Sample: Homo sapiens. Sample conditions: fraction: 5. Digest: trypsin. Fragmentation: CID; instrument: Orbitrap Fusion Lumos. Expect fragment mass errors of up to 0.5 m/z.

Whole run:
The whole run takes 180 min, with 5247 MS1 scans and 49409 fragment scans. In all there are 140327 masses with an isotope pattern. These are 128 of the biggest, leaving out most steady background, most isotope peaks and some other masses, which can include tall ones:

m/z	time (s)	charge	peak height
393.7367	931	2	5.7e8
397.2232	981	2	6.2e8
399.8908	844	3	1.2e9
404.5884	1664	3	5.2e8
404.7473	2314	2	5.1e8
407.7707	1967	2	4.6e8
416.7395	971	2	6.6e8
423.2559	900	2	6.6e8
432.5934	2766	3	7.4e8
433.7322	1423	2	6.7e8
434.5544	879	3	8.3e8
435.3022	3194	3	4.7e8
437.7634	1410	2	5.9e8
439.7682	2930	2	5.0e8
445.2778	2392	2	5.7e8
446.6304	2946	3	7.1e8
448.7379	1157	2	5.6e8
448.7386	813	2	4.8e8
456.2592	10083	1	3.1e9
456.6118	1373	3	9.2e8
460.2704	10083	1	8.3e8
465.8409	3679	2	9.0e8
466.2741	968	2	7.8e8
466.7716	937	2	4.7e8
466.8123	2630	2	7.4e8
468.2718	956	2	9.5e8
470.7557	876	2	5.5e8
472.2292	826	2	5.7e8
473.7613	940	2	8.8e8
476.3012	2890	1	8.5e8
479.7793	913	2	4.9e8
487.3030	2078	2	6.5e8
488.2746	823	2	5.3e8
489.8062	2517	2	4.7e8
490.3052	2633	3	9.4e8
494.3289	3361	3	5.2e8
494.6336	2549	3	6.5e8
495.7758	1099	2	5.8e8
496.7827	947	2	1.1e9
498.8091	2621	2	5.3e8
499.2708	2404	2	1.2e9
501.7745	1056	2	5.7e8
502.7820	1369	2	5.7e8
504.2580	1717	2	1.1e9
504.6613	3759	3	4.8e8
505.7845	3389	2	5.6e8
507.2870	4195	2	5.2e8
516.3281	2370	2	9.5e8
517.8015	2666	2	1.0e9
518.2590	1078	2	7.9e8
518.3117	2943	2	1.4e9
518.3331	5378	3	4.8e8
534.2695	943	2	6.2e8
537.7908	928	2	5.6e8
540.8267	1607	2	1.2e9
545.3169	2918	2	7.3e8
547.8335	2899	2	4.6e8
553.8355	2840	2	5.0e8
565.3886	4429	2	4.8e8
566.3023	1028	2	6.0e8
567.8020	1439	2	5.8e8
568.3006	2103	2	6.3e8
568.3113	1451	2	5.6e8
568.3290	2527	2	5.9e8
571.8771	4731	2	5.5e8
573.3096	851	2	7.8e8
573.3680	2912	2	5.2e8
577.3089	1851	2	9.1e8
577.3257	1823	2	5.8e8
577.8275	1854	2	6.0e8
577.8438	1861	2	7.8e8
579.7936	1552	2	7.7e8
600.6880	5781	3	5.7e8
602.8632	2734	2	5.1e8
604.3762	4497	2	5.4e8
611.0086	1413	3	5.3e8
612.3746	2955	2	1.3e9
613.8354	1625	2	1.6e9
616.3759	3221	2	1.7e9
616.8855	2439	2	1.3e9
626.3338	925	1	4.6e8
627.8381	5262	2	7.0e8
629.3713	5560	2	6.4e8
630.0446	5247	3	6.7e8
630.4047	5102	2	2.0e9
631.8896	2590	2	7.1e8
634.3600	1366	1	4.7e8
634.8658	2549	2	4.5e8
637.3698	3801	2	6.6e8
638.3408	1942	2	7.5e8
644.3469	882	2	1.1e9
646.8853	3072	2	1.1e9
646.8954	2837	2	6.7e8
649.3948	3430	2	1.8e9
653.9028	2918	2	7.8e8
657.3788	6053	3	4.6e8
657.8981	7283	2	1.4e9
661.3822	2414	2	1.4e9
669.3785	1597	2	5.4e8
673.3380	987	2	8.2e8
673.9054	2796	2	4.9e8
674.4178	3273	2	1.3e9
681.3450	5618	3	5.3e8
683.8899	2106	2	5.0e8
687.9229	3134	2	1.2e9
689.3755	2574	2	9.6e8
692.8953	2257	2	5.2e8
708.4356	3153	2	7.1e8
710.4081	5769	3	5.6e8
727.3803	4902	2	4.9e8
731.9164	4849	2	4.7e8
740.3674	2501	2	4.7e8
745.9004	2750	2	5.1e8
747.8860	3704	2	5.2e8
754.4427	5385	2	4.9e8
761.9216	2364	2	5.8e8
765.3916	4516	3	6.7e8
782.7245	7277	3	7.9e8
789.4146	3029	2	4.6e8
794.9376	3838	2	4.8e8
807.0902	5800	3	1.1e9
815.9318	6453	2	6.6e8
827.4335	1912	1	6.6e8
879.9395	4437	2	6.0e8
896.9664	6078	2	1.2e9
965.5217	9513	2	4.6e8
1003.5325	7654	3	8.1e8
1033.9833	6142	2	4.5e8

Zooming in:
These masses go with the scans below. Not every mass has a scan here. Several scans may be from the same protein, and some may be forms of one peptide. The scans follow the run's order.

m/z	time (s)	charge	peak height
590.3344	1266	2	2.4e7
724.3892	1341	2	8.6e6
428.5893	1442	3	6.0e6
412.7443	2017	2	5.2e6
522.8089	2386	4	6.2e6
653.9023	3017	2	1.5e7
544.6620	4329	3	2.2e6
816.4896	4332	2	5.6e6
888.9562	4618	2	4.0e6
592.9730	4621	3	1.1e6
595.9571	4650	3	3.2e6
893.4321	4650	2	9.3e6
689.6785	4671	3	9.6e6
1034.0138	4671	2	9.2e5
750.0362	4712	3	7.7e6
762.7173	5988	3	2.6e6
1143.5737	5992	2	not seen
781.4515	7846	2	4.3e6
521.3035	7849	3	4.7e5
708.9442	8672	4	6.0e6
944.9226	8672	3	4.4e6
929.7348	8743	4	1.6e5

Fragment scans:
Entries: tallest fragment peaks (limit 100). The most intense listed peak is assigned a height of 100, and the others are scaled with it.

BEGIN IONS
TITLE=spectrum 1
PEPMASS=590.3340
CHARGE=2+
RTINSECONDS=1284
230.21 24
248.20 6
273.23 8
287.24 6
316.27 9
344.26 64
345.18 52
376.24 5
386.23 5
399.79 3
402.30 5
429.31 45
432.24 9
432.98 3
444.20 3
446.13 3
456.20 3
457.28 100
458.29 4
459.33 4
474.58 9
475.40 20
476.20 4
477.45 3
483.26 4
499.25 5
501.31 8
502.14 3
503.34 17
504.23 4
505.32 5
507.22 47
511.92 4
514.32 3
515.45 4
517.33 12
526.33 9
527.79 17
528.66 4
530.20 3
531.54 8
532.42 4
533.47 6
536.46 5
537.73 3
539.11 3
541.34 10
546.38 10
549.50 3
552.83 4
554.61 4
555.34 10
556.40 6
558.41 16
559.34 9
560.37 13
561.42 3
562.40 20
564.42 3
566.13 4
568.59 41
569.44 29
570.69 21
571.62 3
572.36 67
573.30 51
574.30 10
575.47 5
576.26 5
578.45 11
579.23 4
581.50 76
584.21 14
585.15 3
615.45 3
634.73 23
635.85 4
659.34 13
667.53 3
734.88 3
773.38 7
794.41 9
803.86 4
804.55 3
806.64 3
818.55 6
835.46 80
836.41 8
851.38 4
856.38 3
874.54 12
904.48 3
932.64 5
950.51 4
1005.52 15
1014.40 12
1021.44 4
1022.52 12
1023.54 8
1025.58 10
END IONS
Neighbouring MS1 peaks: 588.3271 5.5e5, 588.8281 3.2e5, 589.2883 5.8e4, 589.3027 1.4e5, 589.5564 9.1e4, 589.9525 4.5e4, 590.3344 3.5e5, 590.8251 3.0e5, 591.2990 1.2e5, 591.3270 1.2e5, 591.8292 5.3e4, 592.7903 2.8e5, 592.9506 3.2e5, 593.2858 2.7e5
Interpretation: unknown

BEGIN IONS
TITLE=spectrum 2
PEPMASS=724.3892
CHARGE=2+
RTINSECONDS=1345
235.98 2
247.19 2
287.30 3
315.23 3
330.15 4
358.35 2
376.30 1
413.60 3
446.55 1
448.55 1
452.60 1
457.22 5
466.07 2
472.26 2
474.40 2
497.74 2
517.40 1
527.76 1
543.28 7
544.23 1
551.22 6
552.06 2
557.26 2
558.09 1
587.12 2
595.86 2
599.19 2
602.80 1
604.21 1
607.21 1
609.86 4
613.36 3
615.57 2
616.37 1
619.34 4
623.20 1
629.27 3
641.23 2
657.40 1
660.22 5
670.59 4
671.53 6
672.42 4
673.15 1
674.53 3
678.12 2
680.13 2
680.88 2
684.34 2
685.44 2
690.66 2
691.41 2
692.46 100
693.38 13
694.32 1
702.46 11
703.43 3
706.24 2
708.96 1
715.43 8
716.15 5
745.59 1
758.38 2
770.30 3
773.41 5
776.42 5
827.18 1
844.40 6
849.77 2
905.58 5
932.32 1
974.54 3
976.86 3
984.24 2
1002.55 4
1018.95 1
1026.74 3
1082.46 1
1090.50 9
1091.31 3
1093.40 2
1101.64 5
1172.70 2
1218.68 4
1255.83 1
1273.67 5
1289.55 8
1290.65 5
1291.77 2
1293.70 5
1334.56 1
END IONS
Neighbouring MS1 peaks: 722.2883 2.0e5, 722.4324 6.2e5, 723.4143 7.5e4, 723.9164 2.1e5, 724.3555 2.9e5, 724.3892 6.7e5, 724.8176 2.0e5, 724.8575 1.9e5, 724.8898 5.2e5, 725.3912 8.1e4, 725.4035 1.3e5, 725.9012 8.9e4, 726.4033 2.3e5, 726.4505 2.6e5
Interpretation: (tmt)-QNAETASAVATR
Certainty: 99%
Could also be: none
Peak labels:
* 358.35 = b1
* 543.28 = b3
* 544.23 = b3 iso1
* 715.43 = precursor-H2O++
* 758.38 = y8-H2O
* 773.41 = b5
* 776.42 = y8
* 844.40 = b6
* 905.58 = y9
* 974.54 = a8
* 1002.55 = b8
* 1090.50 = y11
* 1091.31 = y11 iso1
* 1101.64 = b9
* 1172.70 = b10
* 1273.67 = b11

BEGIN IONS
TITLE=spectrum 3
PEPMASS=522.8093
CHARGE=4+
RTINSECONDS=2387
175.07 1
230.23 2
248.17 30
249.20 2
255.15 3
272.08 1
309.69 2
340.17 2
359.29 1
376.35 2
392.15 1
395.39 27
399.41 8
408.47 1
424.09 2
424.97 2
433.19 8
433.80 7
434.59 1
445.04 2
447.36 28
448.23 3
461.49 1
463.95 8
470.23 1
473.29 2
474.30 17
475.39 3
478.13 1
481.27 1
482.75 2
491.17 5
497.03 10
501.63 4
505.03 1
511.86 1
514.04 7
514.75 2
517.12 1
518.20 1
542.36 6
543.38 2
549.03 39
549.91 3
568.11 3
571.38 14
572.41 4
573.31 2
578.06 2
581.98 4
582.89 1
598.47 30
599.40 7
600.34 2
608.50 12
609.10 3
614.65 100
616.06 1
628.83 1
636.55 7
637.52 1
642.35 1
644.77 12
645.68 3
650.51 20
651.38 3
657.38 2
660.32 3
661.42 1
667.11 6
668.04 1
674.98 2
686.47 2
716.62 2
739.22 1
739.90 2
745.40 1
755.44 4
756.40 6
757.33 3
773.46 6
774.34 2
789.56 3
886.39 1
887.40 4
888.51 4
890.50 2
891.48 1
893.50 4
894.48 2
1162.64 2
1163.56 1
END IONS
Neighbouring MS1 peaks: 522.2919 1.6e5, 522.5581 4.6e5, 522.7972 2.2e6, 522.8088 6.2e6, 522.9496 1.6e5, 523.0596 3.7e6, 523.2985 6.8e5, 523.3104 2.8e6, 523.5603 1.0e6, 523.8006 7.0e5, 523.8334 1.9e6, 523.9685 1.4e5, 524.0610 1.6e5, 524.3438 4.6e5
Interpretation: unidentified

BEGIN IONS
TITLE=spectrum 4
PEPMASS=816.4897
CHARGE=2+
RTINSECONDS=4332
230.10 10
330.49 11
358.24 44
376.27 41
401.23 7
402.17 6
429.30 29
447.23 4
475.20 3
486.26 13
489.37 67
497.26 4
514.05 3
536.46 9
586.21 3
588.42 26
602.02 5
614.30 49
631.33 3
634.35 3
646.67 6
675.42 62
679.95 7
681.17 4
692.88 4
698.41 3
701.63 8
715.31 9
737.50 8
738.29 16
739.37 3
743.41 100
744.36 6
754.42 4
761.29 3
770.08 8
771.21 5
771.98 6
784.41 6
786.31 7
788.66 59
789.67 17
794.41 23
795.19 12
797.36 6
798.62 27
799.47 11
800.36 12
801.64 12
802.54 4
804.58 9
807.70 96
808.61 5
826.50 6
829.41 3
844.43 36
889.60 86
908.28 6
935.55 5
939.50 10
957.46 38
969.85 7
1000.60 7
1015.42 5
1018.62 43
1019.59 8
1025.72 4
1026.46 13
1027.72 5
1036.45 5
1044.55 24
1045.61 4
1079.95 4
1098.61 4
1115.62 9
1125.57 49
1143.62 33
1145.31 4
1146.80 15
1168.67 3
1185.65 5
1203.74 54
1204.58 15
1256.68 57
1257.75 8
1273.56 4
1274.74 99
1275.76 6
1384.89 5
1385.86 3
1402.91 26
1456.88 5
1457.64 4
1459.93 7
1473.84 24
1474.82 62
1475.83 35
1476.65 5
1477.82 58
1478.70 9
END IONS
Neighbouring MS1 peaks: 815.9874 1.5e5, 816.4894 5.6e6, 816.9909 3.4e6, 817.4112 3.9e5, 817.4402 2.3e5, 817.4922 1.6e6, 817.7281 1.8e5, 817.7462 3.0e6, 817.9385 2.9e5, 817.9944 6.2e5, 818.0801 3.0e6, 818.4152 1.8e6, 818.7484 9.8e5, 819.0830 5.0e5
Interpretation: (tmt)-QAGQETLSVLK(tmt)
Certainty: 99%
Could also be: none
Peak labels:
* 358.24 = b1
* 376.27 = y1
* 401.23 = a2
* 429.30 = b2
* 486.26 = b3
* 489.37 = y2
* 588.42 = y3
* 614.30 = b4
* 675.42 = y4
* 743.41 = b5
* 744.36 = b5 iso1
* 788.66 = y5
* 789.67 = y5 iso1
* 807.70 = precursor-H2O++
* 826.50 = b6-H2O
* 844.43 = b6
* 889.60 = y6
* 939.50 = b7-H2O
* 957.46 = b7
* 1000.60 = y7-H2O
* 1018.62 = y7
* 1019.59 = y7 iso1
* 1026.46 = b8-H2O
* 1044.55 = b8
* 1045.61 = b8 iso1
* 1115.62 = a9
* 1125.57 = b9-H2O
* 1143.62 = b9
* 1146.80 = y8
* 1185.65 = y9-H2O
* 1203.74 = y9
* 1204.58 = y9 iso1
* 1256.68 = b10
* 1274.74 = y10
* 1275.76 = y10 iso1

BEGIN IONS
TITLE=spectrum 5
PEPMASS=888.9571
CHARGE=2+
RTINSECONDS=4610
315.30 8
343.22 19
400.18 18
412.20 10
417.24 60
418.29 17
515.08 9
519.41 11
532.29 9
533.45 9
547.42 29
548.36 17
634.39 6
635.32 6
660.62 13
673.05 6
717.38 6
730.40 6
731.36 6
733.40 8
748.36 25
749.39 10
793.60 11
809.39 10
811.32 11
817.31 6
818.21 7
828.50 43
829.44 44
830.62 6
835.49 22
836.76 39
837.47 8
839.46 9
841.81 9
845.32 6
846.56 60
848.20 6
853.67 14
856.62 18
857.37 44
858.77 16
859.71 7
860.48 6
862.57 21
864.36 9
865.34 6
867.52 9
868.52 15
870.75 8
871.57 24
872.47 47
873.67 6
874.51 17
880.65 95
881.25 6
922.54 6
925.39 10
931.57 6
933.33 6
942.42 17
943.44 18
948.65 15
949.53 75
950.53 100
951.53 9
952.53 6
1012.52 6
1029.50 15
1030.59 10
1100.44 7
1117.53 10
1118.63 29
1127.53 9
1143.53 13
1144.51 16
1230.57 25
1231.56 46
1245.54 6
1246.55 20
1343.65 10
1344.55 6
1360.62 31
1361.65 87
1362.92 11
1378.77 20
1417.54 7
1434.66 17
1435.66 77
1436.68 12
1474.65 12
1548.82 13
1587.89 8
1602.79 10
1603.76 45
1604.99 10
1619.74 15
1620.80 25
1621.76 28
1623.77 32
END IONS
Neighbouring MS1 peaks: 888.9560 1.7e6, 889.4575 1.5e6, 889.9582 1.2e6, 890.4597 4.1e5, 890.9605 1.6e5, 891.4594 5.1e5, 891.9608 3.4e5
Interpretation: (tmt)-LGFSNSNPAQDLER
Certainty: 99%
Could also be: none
Peak labels:
* 315.30 = a1
* 343.22 = b1
* 400.18 = b2 or y3-NH3
* 417.24 = y3
* 418.29 = y3 iso1
* 519.41 = a3
* 532.29 = y4
* 547.42 = b3
* 634.39 = b4
* 730.40 = b5-H2O
* 748.36 = b5
* 749.39 = b5 iso1
* 817.31 = b6-H2O
* 828.50 = y7
* 835.49 = b6
* 931.57 = b7-H2O
* 942.42 = y8
* 949.53 = b7
* 1012.52 = y9-NH3
* 1029.50 = y9
* 1030.59 = y9 iso1
* 1100.44 = b9-NH3
* 1117.53 = b9
* 1143.53 = y10
* 1230.57 = y11
* 1245.54 = b10
* 1343.65 = b11-NH3
* 1344.55 = b11-NH3 iso1
* 1360.62 = b11
* 1434.66 = y13
* 1602.79 = b13

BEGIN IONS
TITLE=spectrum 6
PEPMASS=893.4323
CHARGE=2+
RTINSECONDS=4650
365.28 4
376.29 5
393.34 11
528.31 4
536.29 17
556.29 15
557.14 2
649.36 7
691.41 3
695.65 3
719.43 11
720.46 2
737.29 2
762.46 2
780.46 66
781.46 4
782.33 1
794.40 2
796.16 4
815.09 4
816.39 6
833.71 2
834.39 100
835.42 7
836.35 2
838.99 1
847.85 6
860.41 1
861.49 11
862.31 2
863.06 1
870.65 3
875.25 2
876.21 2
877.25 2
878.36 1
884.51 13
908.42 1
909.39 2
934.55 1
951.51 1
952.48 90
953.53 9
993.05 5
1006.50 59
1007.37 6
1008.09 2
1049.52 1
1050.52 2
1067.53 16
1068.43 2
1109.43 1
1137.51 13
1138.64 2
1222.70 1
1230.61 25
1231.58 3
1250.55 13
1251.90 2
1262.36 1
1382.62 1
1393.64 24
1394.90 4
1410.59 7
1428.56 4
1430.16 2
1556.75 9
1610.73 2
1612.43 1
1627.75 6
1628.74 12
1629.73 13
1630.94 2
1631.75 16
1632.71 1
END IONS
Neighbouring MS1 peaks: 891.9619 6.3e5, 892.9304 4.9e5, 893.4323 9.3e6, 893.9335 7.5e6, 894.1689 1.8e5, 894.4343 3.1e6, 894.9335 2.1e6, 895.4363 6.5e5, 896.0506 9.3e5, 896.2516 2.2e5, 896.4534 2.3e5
Interpretation: (tmt)-YYYDGDMIC(cam)K(tmt)
Certainty: 99%
Could also be: none
Peak labels:
* 365.28 = a1
* 376.29 = y1
* 393.34 = b1
* 528.31 = a2
* 536.29 = y2
* 556.29 = b2
* 557.14 = b2 iso1
* 649.36 = y3
* 691.41 = a3
* 719.43 = b3
* 720.46 = b3 iso1
* 762.46 = y4-H2O
* 780.46 = y4
* 781.46 = y4 iso1
* 816.39 = b4-H2O
* 834.39 = b4
* 835.42 = b4 iso1
* 884.51 = precursor-H2O++
* 952.48 = y6
* 953.53 = y6 iso1
* 1006.50 = b6
* 1007.37 = b6 iso1
* 1067.53 = y7
* 1068.43 = y7 iso1
* 1137.51 = b7
* 1138.64 = b7 iso1
* 1230.61 = y8
* 1231.58 = y8 iso1
* 1250.55 = b8
* 1393.64 = y9
* 1410.59 = b9

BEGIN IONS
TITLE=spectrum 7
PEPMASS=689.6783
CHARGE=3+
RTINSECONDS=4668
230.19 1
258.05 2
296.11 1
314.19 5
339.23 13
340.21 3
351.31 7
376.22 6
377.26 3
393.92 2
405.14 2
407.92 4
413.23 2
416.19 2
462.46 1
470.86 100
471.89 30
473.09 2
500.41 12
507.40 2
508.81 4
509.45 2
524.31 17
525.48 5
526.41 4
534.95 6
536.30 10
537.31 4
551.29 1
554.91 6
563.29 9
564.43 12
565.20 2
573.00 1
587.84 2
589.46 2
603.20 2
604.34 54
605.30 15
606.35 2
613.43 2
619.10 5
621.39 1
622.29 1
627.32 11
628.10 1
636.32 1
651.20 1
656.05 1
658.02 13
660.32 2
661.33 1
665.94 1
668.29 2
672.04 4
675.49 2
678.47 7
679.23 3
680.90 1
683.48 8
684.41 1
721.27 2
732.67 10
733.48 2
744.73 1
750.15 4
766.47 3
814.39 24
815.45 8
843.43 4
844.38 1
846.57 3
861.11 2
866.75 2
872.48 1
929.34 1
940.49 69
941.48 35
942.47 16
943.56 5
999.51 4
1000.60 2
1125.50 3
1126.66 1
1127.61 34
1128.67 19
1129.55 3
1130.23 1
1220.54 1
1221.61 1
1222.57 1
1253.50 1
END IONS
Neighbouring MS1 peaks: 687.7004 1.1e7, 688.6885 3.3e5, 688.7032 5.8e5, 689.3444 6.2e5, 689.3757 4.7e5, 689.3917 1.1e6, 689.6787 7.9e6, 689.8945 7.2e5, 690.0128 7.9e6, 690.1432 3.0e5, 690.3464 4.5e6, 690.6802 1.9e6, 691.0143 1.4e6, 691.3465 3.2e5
Interpretation: (tmt)-DAGMPIQGQPC(cam)FC(cam)K(tmt)
Certainty: 99%
Could also be: none
Peak labels:
* 376.22 = y1
* 470.86 = y5++
* 500.41 = b8++
* 534.95 = y6++
* 536.30 = y2
* 537.31 = y2 iso1
* 563.29 = y7++
* 564.43 = b9++
* 604.34 = b4
* 605.30 = b4 iso1
* 627.32 = y8++
* 683.48 = y3
* 684.41 = y3 iso1
* 732.67 = y10++
* 766.47 = b12++
* 814.39 = b6
* 815.45 = b6 iso1
* 843.43 = y4
* 844.38 = y4 iso1
* 846.57 = b13++
* 940.49 = y5
* 941.48 = y5 iso1
* 999.51 = b8
* 1000.60 = b8 iso1
* 1125.50 = y7
* 1126.66 = y7 iso1
* 1127.61 = b9
* 1128.67 = b9 iso1

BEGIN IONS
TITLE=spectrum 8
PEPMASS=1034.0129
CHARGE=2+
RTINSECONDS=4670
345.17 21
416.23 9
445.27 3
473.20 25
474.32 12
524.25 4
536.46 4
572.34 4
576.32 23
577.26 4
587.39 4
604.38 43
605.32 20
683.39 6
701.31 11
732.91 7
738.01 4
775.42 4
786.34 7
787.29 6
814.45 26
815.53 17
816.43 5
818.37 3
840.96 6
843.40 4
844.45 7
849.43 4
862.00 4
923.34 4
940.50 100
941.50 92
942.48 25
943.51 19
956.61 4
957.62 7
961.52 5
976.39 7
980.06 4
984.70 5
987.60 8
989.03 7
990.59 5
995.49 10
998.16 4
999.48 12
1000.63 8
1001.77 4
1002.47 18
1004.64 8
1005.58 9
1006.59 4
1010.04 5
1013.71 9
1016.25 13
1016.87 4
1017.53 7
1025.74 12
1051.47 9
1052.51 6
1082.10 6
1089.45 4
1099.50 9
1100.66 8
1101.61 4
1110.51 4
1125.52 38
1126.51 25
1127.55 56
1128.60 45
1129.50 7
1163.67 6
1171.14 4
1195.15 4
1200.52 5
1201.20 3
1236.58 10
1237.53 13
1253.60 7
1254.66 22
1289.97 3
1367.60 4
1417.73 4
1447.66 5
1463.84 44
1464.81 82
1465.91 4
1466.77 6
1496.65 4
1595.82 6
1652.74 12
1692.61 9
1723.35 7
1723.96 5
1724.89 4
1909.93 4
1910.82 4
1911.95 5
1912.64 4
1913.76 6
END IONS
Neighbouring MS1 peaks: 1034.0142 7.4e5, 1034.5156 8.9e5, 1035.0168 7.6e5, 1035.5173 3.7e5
The same neutral mass as scan 7, at another charge and at about the same time. Shared peaks include that scan's b4, b6, b8, b9, y4, y5 and y7.
Interpretation: (tmt)-DAGMPIQGQPC(cam)FC(cam)K(tmt)
Certainty: 99%
Could also be: none
Peak labels:
* 345.17 = b1
* 416.23 = b2
* 445.27 = a3
* 473.20 = b3
* 576.32 = a4
* 604.38 = b4
* 605.32 = b4 iso1
* 701.31 = b5
* 786.34 = a6
* 814.45 = b6
* 815.53 = b6 iso1
* 843.40 = y4
* 862.00 = y13++
* 923.34 = y5-NH3
* 940.50 = y5
* 942.48 = b7
* 943.51 = b7 iso1
* 999.48 = b8
* 1000.63 = b8 iso1
* 1051.47 = y6-NH3
* 1052.51 = y6-NH3 iso1
* 1110.51 = b9-NH3
* 1125.52 = y7
* 1126.51 = y7 iso1
* 1127.55 = b9
* 1128.60 = b9 iso1
* 1236.58 = y8-NH3
* 1253.60 = y8
* 1367.60 = b11-NH3
* 1463.84 = y10

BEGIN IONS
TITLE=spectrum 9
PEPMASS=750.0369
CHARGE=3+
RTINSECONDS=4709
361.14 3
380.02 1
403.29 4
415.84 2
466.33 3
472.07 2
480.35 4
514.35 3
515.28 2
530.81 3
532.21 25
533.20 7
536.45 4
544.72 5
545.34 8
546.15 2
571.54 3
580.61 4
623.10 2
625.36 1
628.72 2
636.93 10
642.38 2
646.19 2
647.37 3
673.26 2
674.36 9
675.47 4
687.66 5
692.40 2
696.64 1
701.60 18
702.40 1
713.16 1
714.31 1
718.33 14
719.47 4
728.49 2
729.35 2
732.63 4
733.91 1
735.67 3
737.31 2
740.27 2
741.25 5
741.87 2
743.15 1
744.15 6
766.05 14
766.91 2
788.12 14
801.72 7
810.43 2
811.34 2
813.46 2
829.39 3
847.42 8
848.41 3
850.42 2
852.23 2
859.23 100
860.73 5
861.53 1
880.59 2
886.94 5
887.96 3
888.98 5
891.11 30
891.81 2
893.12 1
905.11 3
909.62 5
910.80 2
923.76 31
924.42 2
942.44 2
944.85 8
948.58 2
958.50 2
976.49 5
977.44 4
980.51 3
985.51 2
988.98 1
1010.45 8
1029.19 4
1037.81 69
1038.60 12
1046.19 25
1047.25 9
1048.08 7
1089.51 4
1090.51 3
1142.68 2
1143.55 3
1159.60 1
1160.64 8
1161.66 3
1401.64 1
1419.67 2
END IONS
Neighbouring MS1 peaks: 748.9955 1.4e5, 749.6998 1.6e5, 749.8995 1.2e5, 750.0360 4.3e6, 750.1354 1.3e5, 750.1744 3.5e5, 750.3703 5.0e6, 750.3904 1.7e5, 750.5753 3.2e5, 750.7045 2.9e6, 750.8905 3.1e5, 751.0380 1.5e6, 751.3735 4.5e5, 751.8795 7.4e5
Interpretation: (tmt)-MLAEREEALEEADELDR
Certainty: 99%
Could also be: none
Peak labels:
* 361.14 = b1
* 403.29 = y3
* 514.35 = y4-H2O
* 532.21 = y4
* 533.20 = y4 iso1
* 636.93 = b9++
* 647.37 = y5
* 674.36 = b4
* 675.47 = b4 iso1
* 701.60 = b10++
* 718.33 = y6
* 719.47 = y6 iso1
* 766.05 = b11++
* 788.12 = y13++
* 829.39 = y7-H2O
* 847.42 = y7
* 848.41 = y7 iso1
* 859.23 = b13++
* 923.76 = b14++
* 942.44 = b6-NH3
* 944.85 = y16++
* 976.49 = y8
* 977.44 = y8 iso1
* 1037.81 = b16++
* 1089.51 = y9
* 1090.51 = y9 iso1
* 1143.55 = y10-NH3
* 1159.60 = b8
* 1160.64 = y10
* 1161.66 = y10 iso1

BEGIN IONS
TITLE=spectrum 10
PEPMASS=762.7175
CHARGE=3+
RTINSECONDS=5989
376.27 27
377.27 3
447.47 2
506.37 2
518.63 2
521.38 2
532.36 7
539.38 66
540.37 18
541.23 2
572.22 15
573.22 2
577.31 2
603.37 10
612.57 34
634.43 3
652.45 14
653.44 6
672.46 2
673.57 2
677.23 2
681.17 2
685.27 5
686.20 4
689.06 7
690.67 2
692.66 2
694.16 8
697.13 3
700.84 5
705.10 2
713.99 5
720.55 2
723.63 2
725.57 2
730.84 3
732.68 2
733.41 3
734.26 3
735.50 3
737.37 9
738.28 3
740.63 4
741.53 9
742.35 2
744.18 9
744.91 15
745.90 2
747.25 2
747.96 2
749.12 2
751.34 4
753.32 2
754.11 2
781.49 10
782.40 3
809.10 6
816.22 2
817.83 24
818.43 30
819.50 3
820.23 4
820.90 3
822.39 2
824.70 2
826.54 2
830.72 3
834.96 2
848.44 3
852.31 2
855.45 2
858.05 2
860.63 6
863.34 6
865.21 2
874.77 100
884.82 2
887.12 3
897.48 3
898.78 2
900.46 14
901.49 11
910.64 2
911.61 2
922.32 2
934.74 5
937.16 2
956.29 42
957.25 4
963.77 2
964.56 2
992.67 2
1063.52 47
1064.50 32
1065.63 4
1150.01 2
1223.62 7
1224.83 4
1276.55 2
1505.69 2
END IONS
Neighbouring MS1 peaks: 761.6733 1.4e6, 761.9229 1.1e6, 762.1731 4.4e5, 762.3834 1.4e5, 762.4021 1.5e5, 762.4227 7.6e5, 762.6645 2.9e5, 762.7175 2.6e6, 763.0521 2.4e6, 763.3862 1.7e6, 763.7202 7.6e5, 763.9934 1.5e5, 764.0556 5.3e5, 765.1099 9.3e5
Interpretation: (tmt)-ALYC(cam)YYPDTEEIYK(tmt)
Certainty: 99%
Could also be: none
Peak labels:
* 376.27 = y1
* 377.27 = y1 iso1
* 521.38 = y2-H2O
* 539.38 = y2
* 540.37 = y2 iso1
* 572.22 = b7-H2O++ or b7-NH3++
* 603.37 = y8-H2O++
* 612.57 = y8++
* 634.43 = y3-H2O
* 652.45 = y3
* 653.44 = y3 iso1
* 737.37 = b4
* 738.28 = b4 iso1
* 753.32 = b10++
* 781.49 = y4
* 782.40 = y4 iso1
* 817.83 = b11++
* 855.45 = y11++
* 874.77 = b12++
* 900.46 = b5
* 910.64 = y5
* 911.61 = y5 iso1
* 937.16 = y12++
* 956.29 = b13++
* 1063.52 = b6
* 1064.50 = b6 iso1
* 1223.62 = y8
* 1505.69 = b10

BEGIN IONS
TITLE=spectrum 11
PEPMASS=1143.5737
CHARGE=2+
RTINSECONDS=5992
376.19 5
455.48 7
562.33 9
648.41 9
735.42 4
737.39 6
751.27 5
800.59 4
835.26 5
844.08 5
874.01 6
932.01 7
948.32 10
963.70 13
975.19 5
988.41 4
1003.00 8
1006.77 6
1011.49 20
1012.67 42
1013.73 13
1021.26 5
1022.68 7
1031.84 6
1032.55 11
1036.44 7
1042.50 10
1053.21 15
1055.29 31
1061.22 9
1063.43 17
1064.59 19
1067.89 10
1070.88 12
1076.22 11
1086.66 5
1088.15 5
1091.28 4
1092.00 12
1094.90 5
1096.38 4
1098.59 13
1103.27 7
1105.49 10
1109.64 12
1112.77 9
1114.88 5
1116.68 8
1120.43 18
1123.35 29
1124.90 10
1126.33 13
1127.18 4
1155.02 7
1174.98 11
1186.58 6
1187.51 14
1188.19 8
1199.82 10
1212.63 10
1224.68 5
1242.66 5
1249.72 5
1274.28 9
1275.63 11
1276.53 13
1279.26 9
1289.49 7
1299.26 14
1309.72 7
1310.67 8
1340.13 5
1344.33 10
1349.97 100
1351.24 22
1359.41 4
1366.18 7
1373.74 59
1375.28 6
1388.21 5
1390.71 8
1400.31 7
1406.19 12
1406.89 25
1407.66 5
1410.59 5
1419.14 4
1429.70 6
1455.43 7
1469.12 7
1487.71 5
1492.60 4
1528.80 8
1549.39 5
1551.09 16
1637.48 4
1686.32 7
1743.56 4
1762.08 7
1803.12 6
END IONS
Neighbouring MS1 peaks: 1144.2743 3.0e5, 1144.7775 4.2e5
Same neutral mass as scan 10, in a different charge state and at about the same time. Recurring here: scan 10's b4, b6 and y1.
Interpretation: (tmt)-ALYC(cam)YYPDTEEIYK(tmt)
Certainty: 90%
Could also be: none
Peak labels:
* 376.19 = y1
* 737.39 = b4
* 1011.49 = y6
* 1063.43 = b6
* 1126.33 = y7
* 1127.18 = y7 iso1
* 1275.63 = b8
* 1487.71 = b10-H2O

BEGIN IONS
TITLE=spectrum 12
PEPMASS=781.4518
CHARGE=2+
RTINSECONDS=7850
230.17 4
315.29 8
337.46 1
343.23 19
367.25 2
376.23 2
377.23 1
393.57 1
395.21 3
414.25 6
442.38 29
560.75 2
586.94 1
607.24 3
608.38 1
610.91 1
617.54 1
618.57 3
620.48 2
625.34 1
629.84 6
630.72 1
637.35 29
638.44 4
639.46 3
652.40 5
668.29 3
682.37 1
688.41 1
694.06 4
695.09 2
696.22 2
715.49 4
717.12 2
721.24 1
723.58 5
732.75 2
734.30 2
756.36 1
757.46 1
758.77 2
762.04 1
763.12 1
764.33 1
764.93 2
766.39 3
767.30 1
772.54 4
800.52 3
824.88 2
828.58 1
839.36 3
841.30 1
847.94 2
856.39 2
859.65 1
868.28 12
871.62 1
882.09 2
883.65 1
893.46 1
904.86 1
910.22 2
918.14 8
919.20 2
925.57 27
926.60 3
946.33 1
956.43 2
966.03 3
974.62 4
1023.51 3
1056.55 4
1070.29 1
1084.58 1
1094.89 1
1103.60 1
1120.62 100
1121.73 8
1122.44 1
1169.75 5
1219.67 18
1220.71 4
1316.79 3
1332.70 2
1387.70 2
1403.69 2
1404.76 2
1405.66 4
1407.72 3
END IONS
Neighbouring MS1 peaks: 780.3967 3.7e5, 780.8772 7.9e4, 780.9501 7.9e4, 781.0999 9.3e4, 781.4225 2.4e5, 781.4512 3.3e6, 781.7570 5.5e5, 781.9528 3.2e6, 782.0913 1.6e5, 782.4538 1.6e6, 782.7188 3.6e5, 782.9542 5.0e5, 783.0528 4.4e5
Interpretation: (tmt)-LVPLASDMIFAR
Certainty: 99%
Could also be: none
Peak labels:
* 315.29 = a1
* 343.23 = b1
* 376.23 = y3-NH3
* 414.25 = a2
* 442.38 = b2
* 560.75 = y10++
* 637.35 = y5
* 638.44 = y5 iso1
* 652.40 = b4
* 723.58 = b5
* 772.54 = precursor-H2O++
* 839.36 = y7
* 925.57 = b7
* 926.60 = b7 iso1
* 1023.51 = y9
* 1056.55 = b8
* 1120.62 = y10
* 1121.73 = y10 iso1
* 1169.75 = b9
* 1219.67 = y11
* 1220.71 = y11 iso1
* 1316.79 = b10
* 1387.70 = b11

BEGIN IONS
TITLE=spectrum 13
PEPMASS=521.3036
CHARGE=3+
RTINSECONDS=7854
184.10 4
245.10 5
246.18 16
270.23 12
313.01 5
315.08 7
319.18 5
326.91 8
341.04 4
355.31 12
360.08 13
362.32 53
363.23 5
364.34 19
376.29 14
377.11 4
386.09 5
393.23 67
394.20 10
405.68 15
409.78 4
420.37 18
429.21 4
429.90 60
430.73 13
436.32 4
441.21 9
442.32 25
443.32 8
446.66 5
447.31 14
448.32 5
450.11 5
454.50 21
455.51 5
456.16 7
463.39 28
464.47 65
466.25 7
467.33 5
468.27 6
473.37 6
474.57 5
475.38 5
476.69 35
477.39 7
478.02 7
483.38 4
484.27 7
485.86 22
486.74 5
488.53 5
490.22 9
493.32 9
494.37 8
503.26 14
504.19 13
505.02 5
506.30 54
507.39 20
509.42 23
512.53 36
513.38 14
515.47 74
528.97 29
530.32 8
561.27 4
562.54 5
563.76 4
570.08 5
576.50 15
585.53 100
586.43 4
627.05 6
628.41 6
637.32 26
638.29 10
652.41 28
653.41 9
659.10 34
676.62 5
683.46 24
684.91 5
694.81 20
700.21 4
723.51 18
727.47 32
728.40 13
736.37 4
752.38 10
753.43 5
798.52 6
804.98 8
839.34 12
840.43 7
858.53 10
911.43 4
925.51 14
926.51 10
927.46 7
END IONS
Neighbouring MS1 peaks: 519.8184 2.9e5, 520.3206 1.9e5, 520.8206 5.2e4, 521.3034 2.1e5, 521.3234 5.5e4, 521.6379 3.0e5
Same neutral mass as scan 12, at another charge and at about the same time. The peaks in common include that scan's b2, b4, b5, b7, y5 and y7.
Interpretation: (tmt)-LVPLASDMIFAR
Certainty: 99%
Could also be: none
Peak labels:
* 246.18 = y2
* 362.32 = b5++
* 393.23 = y3
* 394.20 = y3 iso1
* 405.68 = b6++
* 420.37 = y7++
* 442.32 = b2
* 443.32 = b2 iso1
* 454.50 = b7-H2O++
* 463.39 = b7++
* 506.30 = y4
* 507.39 = y4 iso1
* 512.53 = y9++
* 515.47 = precursor-H2O+++
* 528.97 = b8++
* 576.50 = b9-H2O++
* 585.53 = b9++
* 637.32 = y5
* 638.29 = y5 iso1
* 652.41 = b4
* 653.41 = b4 iso1
* 659.10 = b10++
* 723.51 = b5
* 752.38 = y6
* 753.43 = y6 iso1
* 839.34 = y7
* 840.43 = y7 iso1
* 925.51 = b7
* 926.51 = b7 iso1

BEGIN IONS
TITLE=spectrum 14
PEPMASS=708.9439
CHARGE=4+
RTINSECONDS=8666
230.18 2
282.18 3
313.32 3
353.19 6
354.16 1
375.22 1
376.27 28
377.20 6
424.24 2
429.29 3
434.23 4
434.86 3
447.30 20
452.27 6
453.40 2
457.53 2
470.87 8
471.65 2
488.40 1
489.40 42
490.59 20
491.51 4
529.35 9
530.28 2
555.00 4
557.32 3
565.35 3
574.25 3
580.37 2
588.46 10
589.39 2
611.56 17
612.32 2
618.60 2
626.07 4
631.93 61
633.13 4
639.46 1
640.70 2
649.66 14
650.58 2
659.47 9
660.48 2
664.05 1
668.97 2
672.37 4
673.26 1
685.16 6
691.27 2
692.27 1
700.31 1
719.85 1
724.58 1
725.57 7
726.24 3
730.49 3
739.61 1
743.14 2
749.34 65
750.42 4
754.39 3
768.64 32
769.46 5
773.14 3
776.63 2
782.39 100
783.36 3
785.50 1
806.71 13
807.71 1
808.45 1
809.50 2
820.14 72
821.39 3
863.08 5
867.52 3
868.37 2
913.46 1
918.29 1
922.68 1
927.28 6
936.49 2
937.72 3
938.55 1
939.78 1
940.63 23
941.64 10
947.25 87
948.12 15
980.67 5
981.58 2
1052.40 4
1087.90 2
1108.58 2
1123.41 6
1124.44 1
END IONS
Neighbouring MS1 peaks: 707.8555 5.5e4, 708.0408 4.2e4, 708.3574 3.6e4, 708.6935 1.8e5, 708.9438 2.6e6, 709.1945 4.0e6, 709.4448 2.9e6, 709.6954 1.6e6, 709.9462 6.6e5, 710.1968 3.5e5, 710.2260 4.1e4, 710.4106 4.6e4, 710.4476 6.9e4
Interpretation: (tmt)-DAIPQLIQLDQAK(tmt)PLAAVLK(tmt)
Certainty: 99%
Could also be: none
Peak labels:
* 376.27 = y1
* 377.20 = y1 iso1
* 470.87 = y7++
* 489.40 = y2
* 529.35 = b3
* 530.28 = b3 iso1
* 588.46 = y3
* 589.39 = y3 iso1
* 611.56 = b9++
* 649.66 = y8++
* 659.47 = y4
* 660.48 = y4 iso1
* 730.49 = y5
* 749.34 = y10++
* 754.39 = b5
* 768.64 = b12++
* 806.71 = y11++
* 863.08 = y12++
* 867.52 = b6
* 868.37 = b6 iso1
* 927.28 = y13++
* 940.63 = y7
* 941.64 = y7 iso1
* 947.25 = b13++
* 980.67 = b7
* 981.58 = b7 iso1
* 1087.90 = b16++
* 1108.58 = b8
* 1123.41 = b17++

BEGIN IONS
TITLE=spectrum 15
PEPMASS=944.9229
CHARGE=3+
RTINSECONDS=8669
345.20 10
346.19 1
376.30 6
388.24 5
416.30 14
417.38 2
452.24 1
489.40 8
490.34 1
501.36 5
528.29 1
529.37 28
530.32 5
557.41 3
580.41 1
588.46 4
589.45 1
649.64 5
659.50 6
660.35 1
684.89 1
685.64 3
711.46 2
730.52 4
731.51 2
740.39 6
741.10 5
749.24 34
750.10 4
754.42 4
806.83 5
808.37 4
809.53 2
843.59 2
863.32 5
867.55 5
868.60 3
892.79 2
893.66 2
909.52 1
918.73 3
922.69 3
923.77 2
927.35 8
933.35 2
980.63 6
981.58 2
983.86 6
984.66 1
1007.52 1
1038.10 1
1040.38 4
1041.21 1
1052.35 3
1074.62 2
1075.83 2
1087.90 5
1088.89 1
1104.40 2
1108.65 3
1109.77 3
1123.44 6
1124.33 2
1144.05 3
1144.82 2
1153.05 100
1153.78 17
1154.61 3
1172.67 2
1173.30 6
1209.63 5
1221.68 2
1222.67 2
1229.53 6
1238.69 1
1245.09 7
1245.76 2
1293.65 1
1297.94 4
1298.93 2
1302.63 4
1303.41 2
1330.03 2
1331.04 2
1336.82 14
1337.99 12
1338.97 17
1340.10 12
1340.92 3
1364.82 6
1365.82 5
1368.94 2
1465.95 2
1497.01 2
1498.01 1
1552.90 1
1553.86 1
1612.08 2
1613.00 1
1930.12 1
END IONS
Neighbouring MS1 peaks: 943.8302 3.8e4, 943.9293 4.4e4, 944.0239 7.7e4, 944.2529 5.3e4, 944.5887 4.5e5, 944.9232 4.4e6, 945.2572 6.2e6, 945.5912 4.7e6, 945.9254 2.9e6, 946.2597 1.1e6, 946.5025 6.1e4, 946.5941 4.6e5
Same neutral mass as scan 14, at another charge and at about the same time. The peaks in common include scan 14's y2, y3, y4, y5, y8++, y10++, y12++ and y13++.
Interpretation: (tmt)-DAIPQLIQLDQAK(tmt)PLAAVLK(tmt)
Certainty: 99%
Could also be: none
Peak labels:
* 345.20 = b1
* 376.30 = y1
* 388.24 = a2
* 416.30 = b2
* 417.38 = b2 iso1
* 489.40 = y2
* 490.34 = y2 iso1
* 501.36 = a3
* 529.37 = b3
* 530.32 = b3 iso1
* 588.46 = y3
* 589.45 = y3 iso1
* 649.64 = y8++
* 659.50 = y4
* 660.35 = y4 iso1
* 730.52 = y5
* 731.51 = y5 iso1
* 749.24 = y10++
* 754.42 = b5
* 863.32 = y12++
* 867.55 = b6
* 868.60 = b6 iso1
* 922.69 = y7-H2O
* 927.35 = y13++
* 980.63 = b7
* 981.58 = b7 iso1
* 983.86 = y14++
* 1040.38 = y15++
* 1052.35 = b15++
* 1087.90 = b16++
* 1108.65 = b8
* 1123.44 = b17++
* 1153.05 = y17++
* 1172.67 = b18++
* 1229.53 = b19++
* 1245.09 = y19++
* 1297.94 = y8
* 1298.93 = y8 iso1
* 1336.82 = b10
* 1337.99 = b10 iso1
* 1368.94 = y9
* 1497.01 = y10
* 1498.01 = y10 iso1
* 1612.08 = y11
* 1613.00 = y11 iso1

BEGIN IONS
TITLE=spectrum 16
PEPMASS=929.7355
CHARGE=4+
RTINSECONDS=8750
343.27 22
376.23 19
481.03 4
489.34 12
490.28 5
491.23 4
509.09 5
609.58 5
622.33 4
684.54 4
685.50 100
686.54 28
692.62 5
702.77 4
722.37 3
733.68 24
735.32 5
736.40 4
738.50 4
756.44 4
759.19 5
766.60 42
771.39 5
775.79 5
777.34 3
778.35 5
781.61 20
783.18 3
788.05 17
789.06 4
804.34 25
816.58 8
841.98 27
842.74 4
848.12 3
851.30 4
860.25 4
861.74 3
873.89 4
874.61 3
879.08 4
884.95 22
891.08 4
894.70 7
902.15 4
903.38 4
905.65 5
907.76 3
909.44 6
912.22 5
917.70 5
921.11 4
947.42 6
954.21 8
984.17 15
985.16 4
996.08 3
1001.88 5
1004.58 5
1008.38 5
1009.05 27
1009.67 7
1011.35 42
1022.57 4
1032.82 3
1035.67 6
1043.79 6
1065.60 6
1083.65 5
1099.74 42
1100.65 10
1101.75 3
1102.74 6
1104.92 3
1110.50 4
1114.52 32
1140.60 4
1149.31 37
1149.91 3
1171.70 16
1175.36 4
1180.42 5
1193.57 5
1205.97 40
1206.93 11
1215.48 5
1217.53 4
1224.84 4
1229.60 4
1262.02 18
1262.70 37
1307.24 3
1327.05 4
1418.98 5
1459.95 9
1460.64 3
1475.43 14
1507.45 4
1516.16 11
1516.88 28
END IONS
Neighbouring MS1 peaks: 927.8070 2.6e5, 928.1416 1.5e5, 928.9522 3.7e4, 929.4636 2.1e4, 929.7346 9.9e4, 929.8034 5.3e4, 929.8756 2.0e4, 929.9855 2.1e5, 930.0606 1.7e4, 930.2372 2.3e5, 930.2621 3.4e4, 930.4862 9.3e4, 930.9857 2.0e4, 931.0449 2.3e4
Interpretation: (tmt)-TC(cam)GDVLDNLK(tmt)GDC(cam)YQVLIEDC(triox)IPVLK(tmt)
Certainty: 85%
Could also be: none
Peak labels:
* 343.27 = y4++
* 376.23 = y1
* 489.34 = y2
* 490.28 = y2 iso1
* 685.50 = y4
* 686.54 = y4 iso1
* 781.61 = y5-NH3
* 788.05 = b10++
* 816.58 = b11++
* 905.65 = y13++
* 1035.67 = b14++
* 1099.74 = b15++
* 1149.31 = b16++
* 1193.57 = y8
* 1205.97 = b17++
* 1217.53 = b9
* 1262.02 = b18++
* 1459.95 = b21++
* 1516.16 = b22++

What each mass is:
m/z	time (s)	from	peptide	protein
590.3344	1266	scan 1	unlabelled	-
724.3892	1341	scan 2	(tmt)-QNAETASAVATR	NCOA7
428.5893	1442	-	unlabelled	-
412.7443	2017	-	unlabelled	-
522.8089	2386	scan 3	unlabelled	-
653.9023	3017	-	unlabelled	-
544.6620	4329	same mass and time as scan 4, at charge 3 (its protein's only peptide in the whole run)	(tmt)-QAGQETLSVLK(tmt)	HEMK2 (rests on one peptide)
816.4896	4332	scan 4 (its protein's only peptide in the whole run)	(tmt)-QAGQETLSVLK(tmt)	HEMK2 (rests on one peptide)
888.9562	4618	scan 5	(tmt)-LGFSNSNPAQDLER	ELMO3
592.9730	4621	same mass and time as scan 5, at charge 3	(tmt)-LGFSNSNPAQDLER	ELMO3
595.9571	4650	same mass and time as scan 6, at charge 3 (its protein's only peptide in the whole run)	(tmt)-YYYDGDMIC(cam)K(tmt)	GABPA (rests on one peptide)
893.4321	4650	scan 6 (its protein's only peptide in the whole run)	(tmt)-YYYDGDMIC(cam)K(tmt)	GABPA (rests on one peptide)
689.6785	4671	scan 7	(tmt)-DAGMPIQGQPC(cam)FC(cam)K(tmt)	AGO2 (or a close relative)
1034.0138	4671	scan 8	(tmt)-DAGMPIQGQPC(cam)FC(cam)K(tmt)	AGO2 (or a close relative)
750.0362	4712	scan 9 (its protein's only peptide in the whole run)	(tmt)-MLAEREEALEEADELDR	NOL12 (rests on one peptide)
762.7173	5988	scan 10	(tmt)-ALYC(cam)YYPDTEEIYK(tmt)	CAMSAP1
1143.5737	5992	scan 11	(tmt)-ALYC(cam)YYPDTEEIYK(tmt)	CAMSAP1
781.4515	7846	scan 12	(tmt)-LVPLASDMIFAR	ELMO3
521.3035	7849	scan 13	(tmt)-LVPLASDMIFAR	ELMO3
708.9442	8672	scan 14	(tmt)-DAIPQLIQLDQAK(tmt)PLAAVLK(tmt)	ELMO3
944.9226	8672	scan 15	(tmt)-DAIPQLIQLDQAK(tmt)PLAAVLK(tmt)	ELMO3
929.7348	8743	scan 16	(tmt)-TC(cam)GDVLDNLK(tmt)GDC(cam)YQVLIEDC(triox)IPVLK(tmt)	SMS

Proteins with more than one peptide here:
- Scans 5, 12, 13, 14 and 15: 3 peptides of Engulfment and cell motility protein 3 (ELMO3, Q96BJ8). These scans cover residues 16-35, 107-118 and 347-360 of its 720 residues.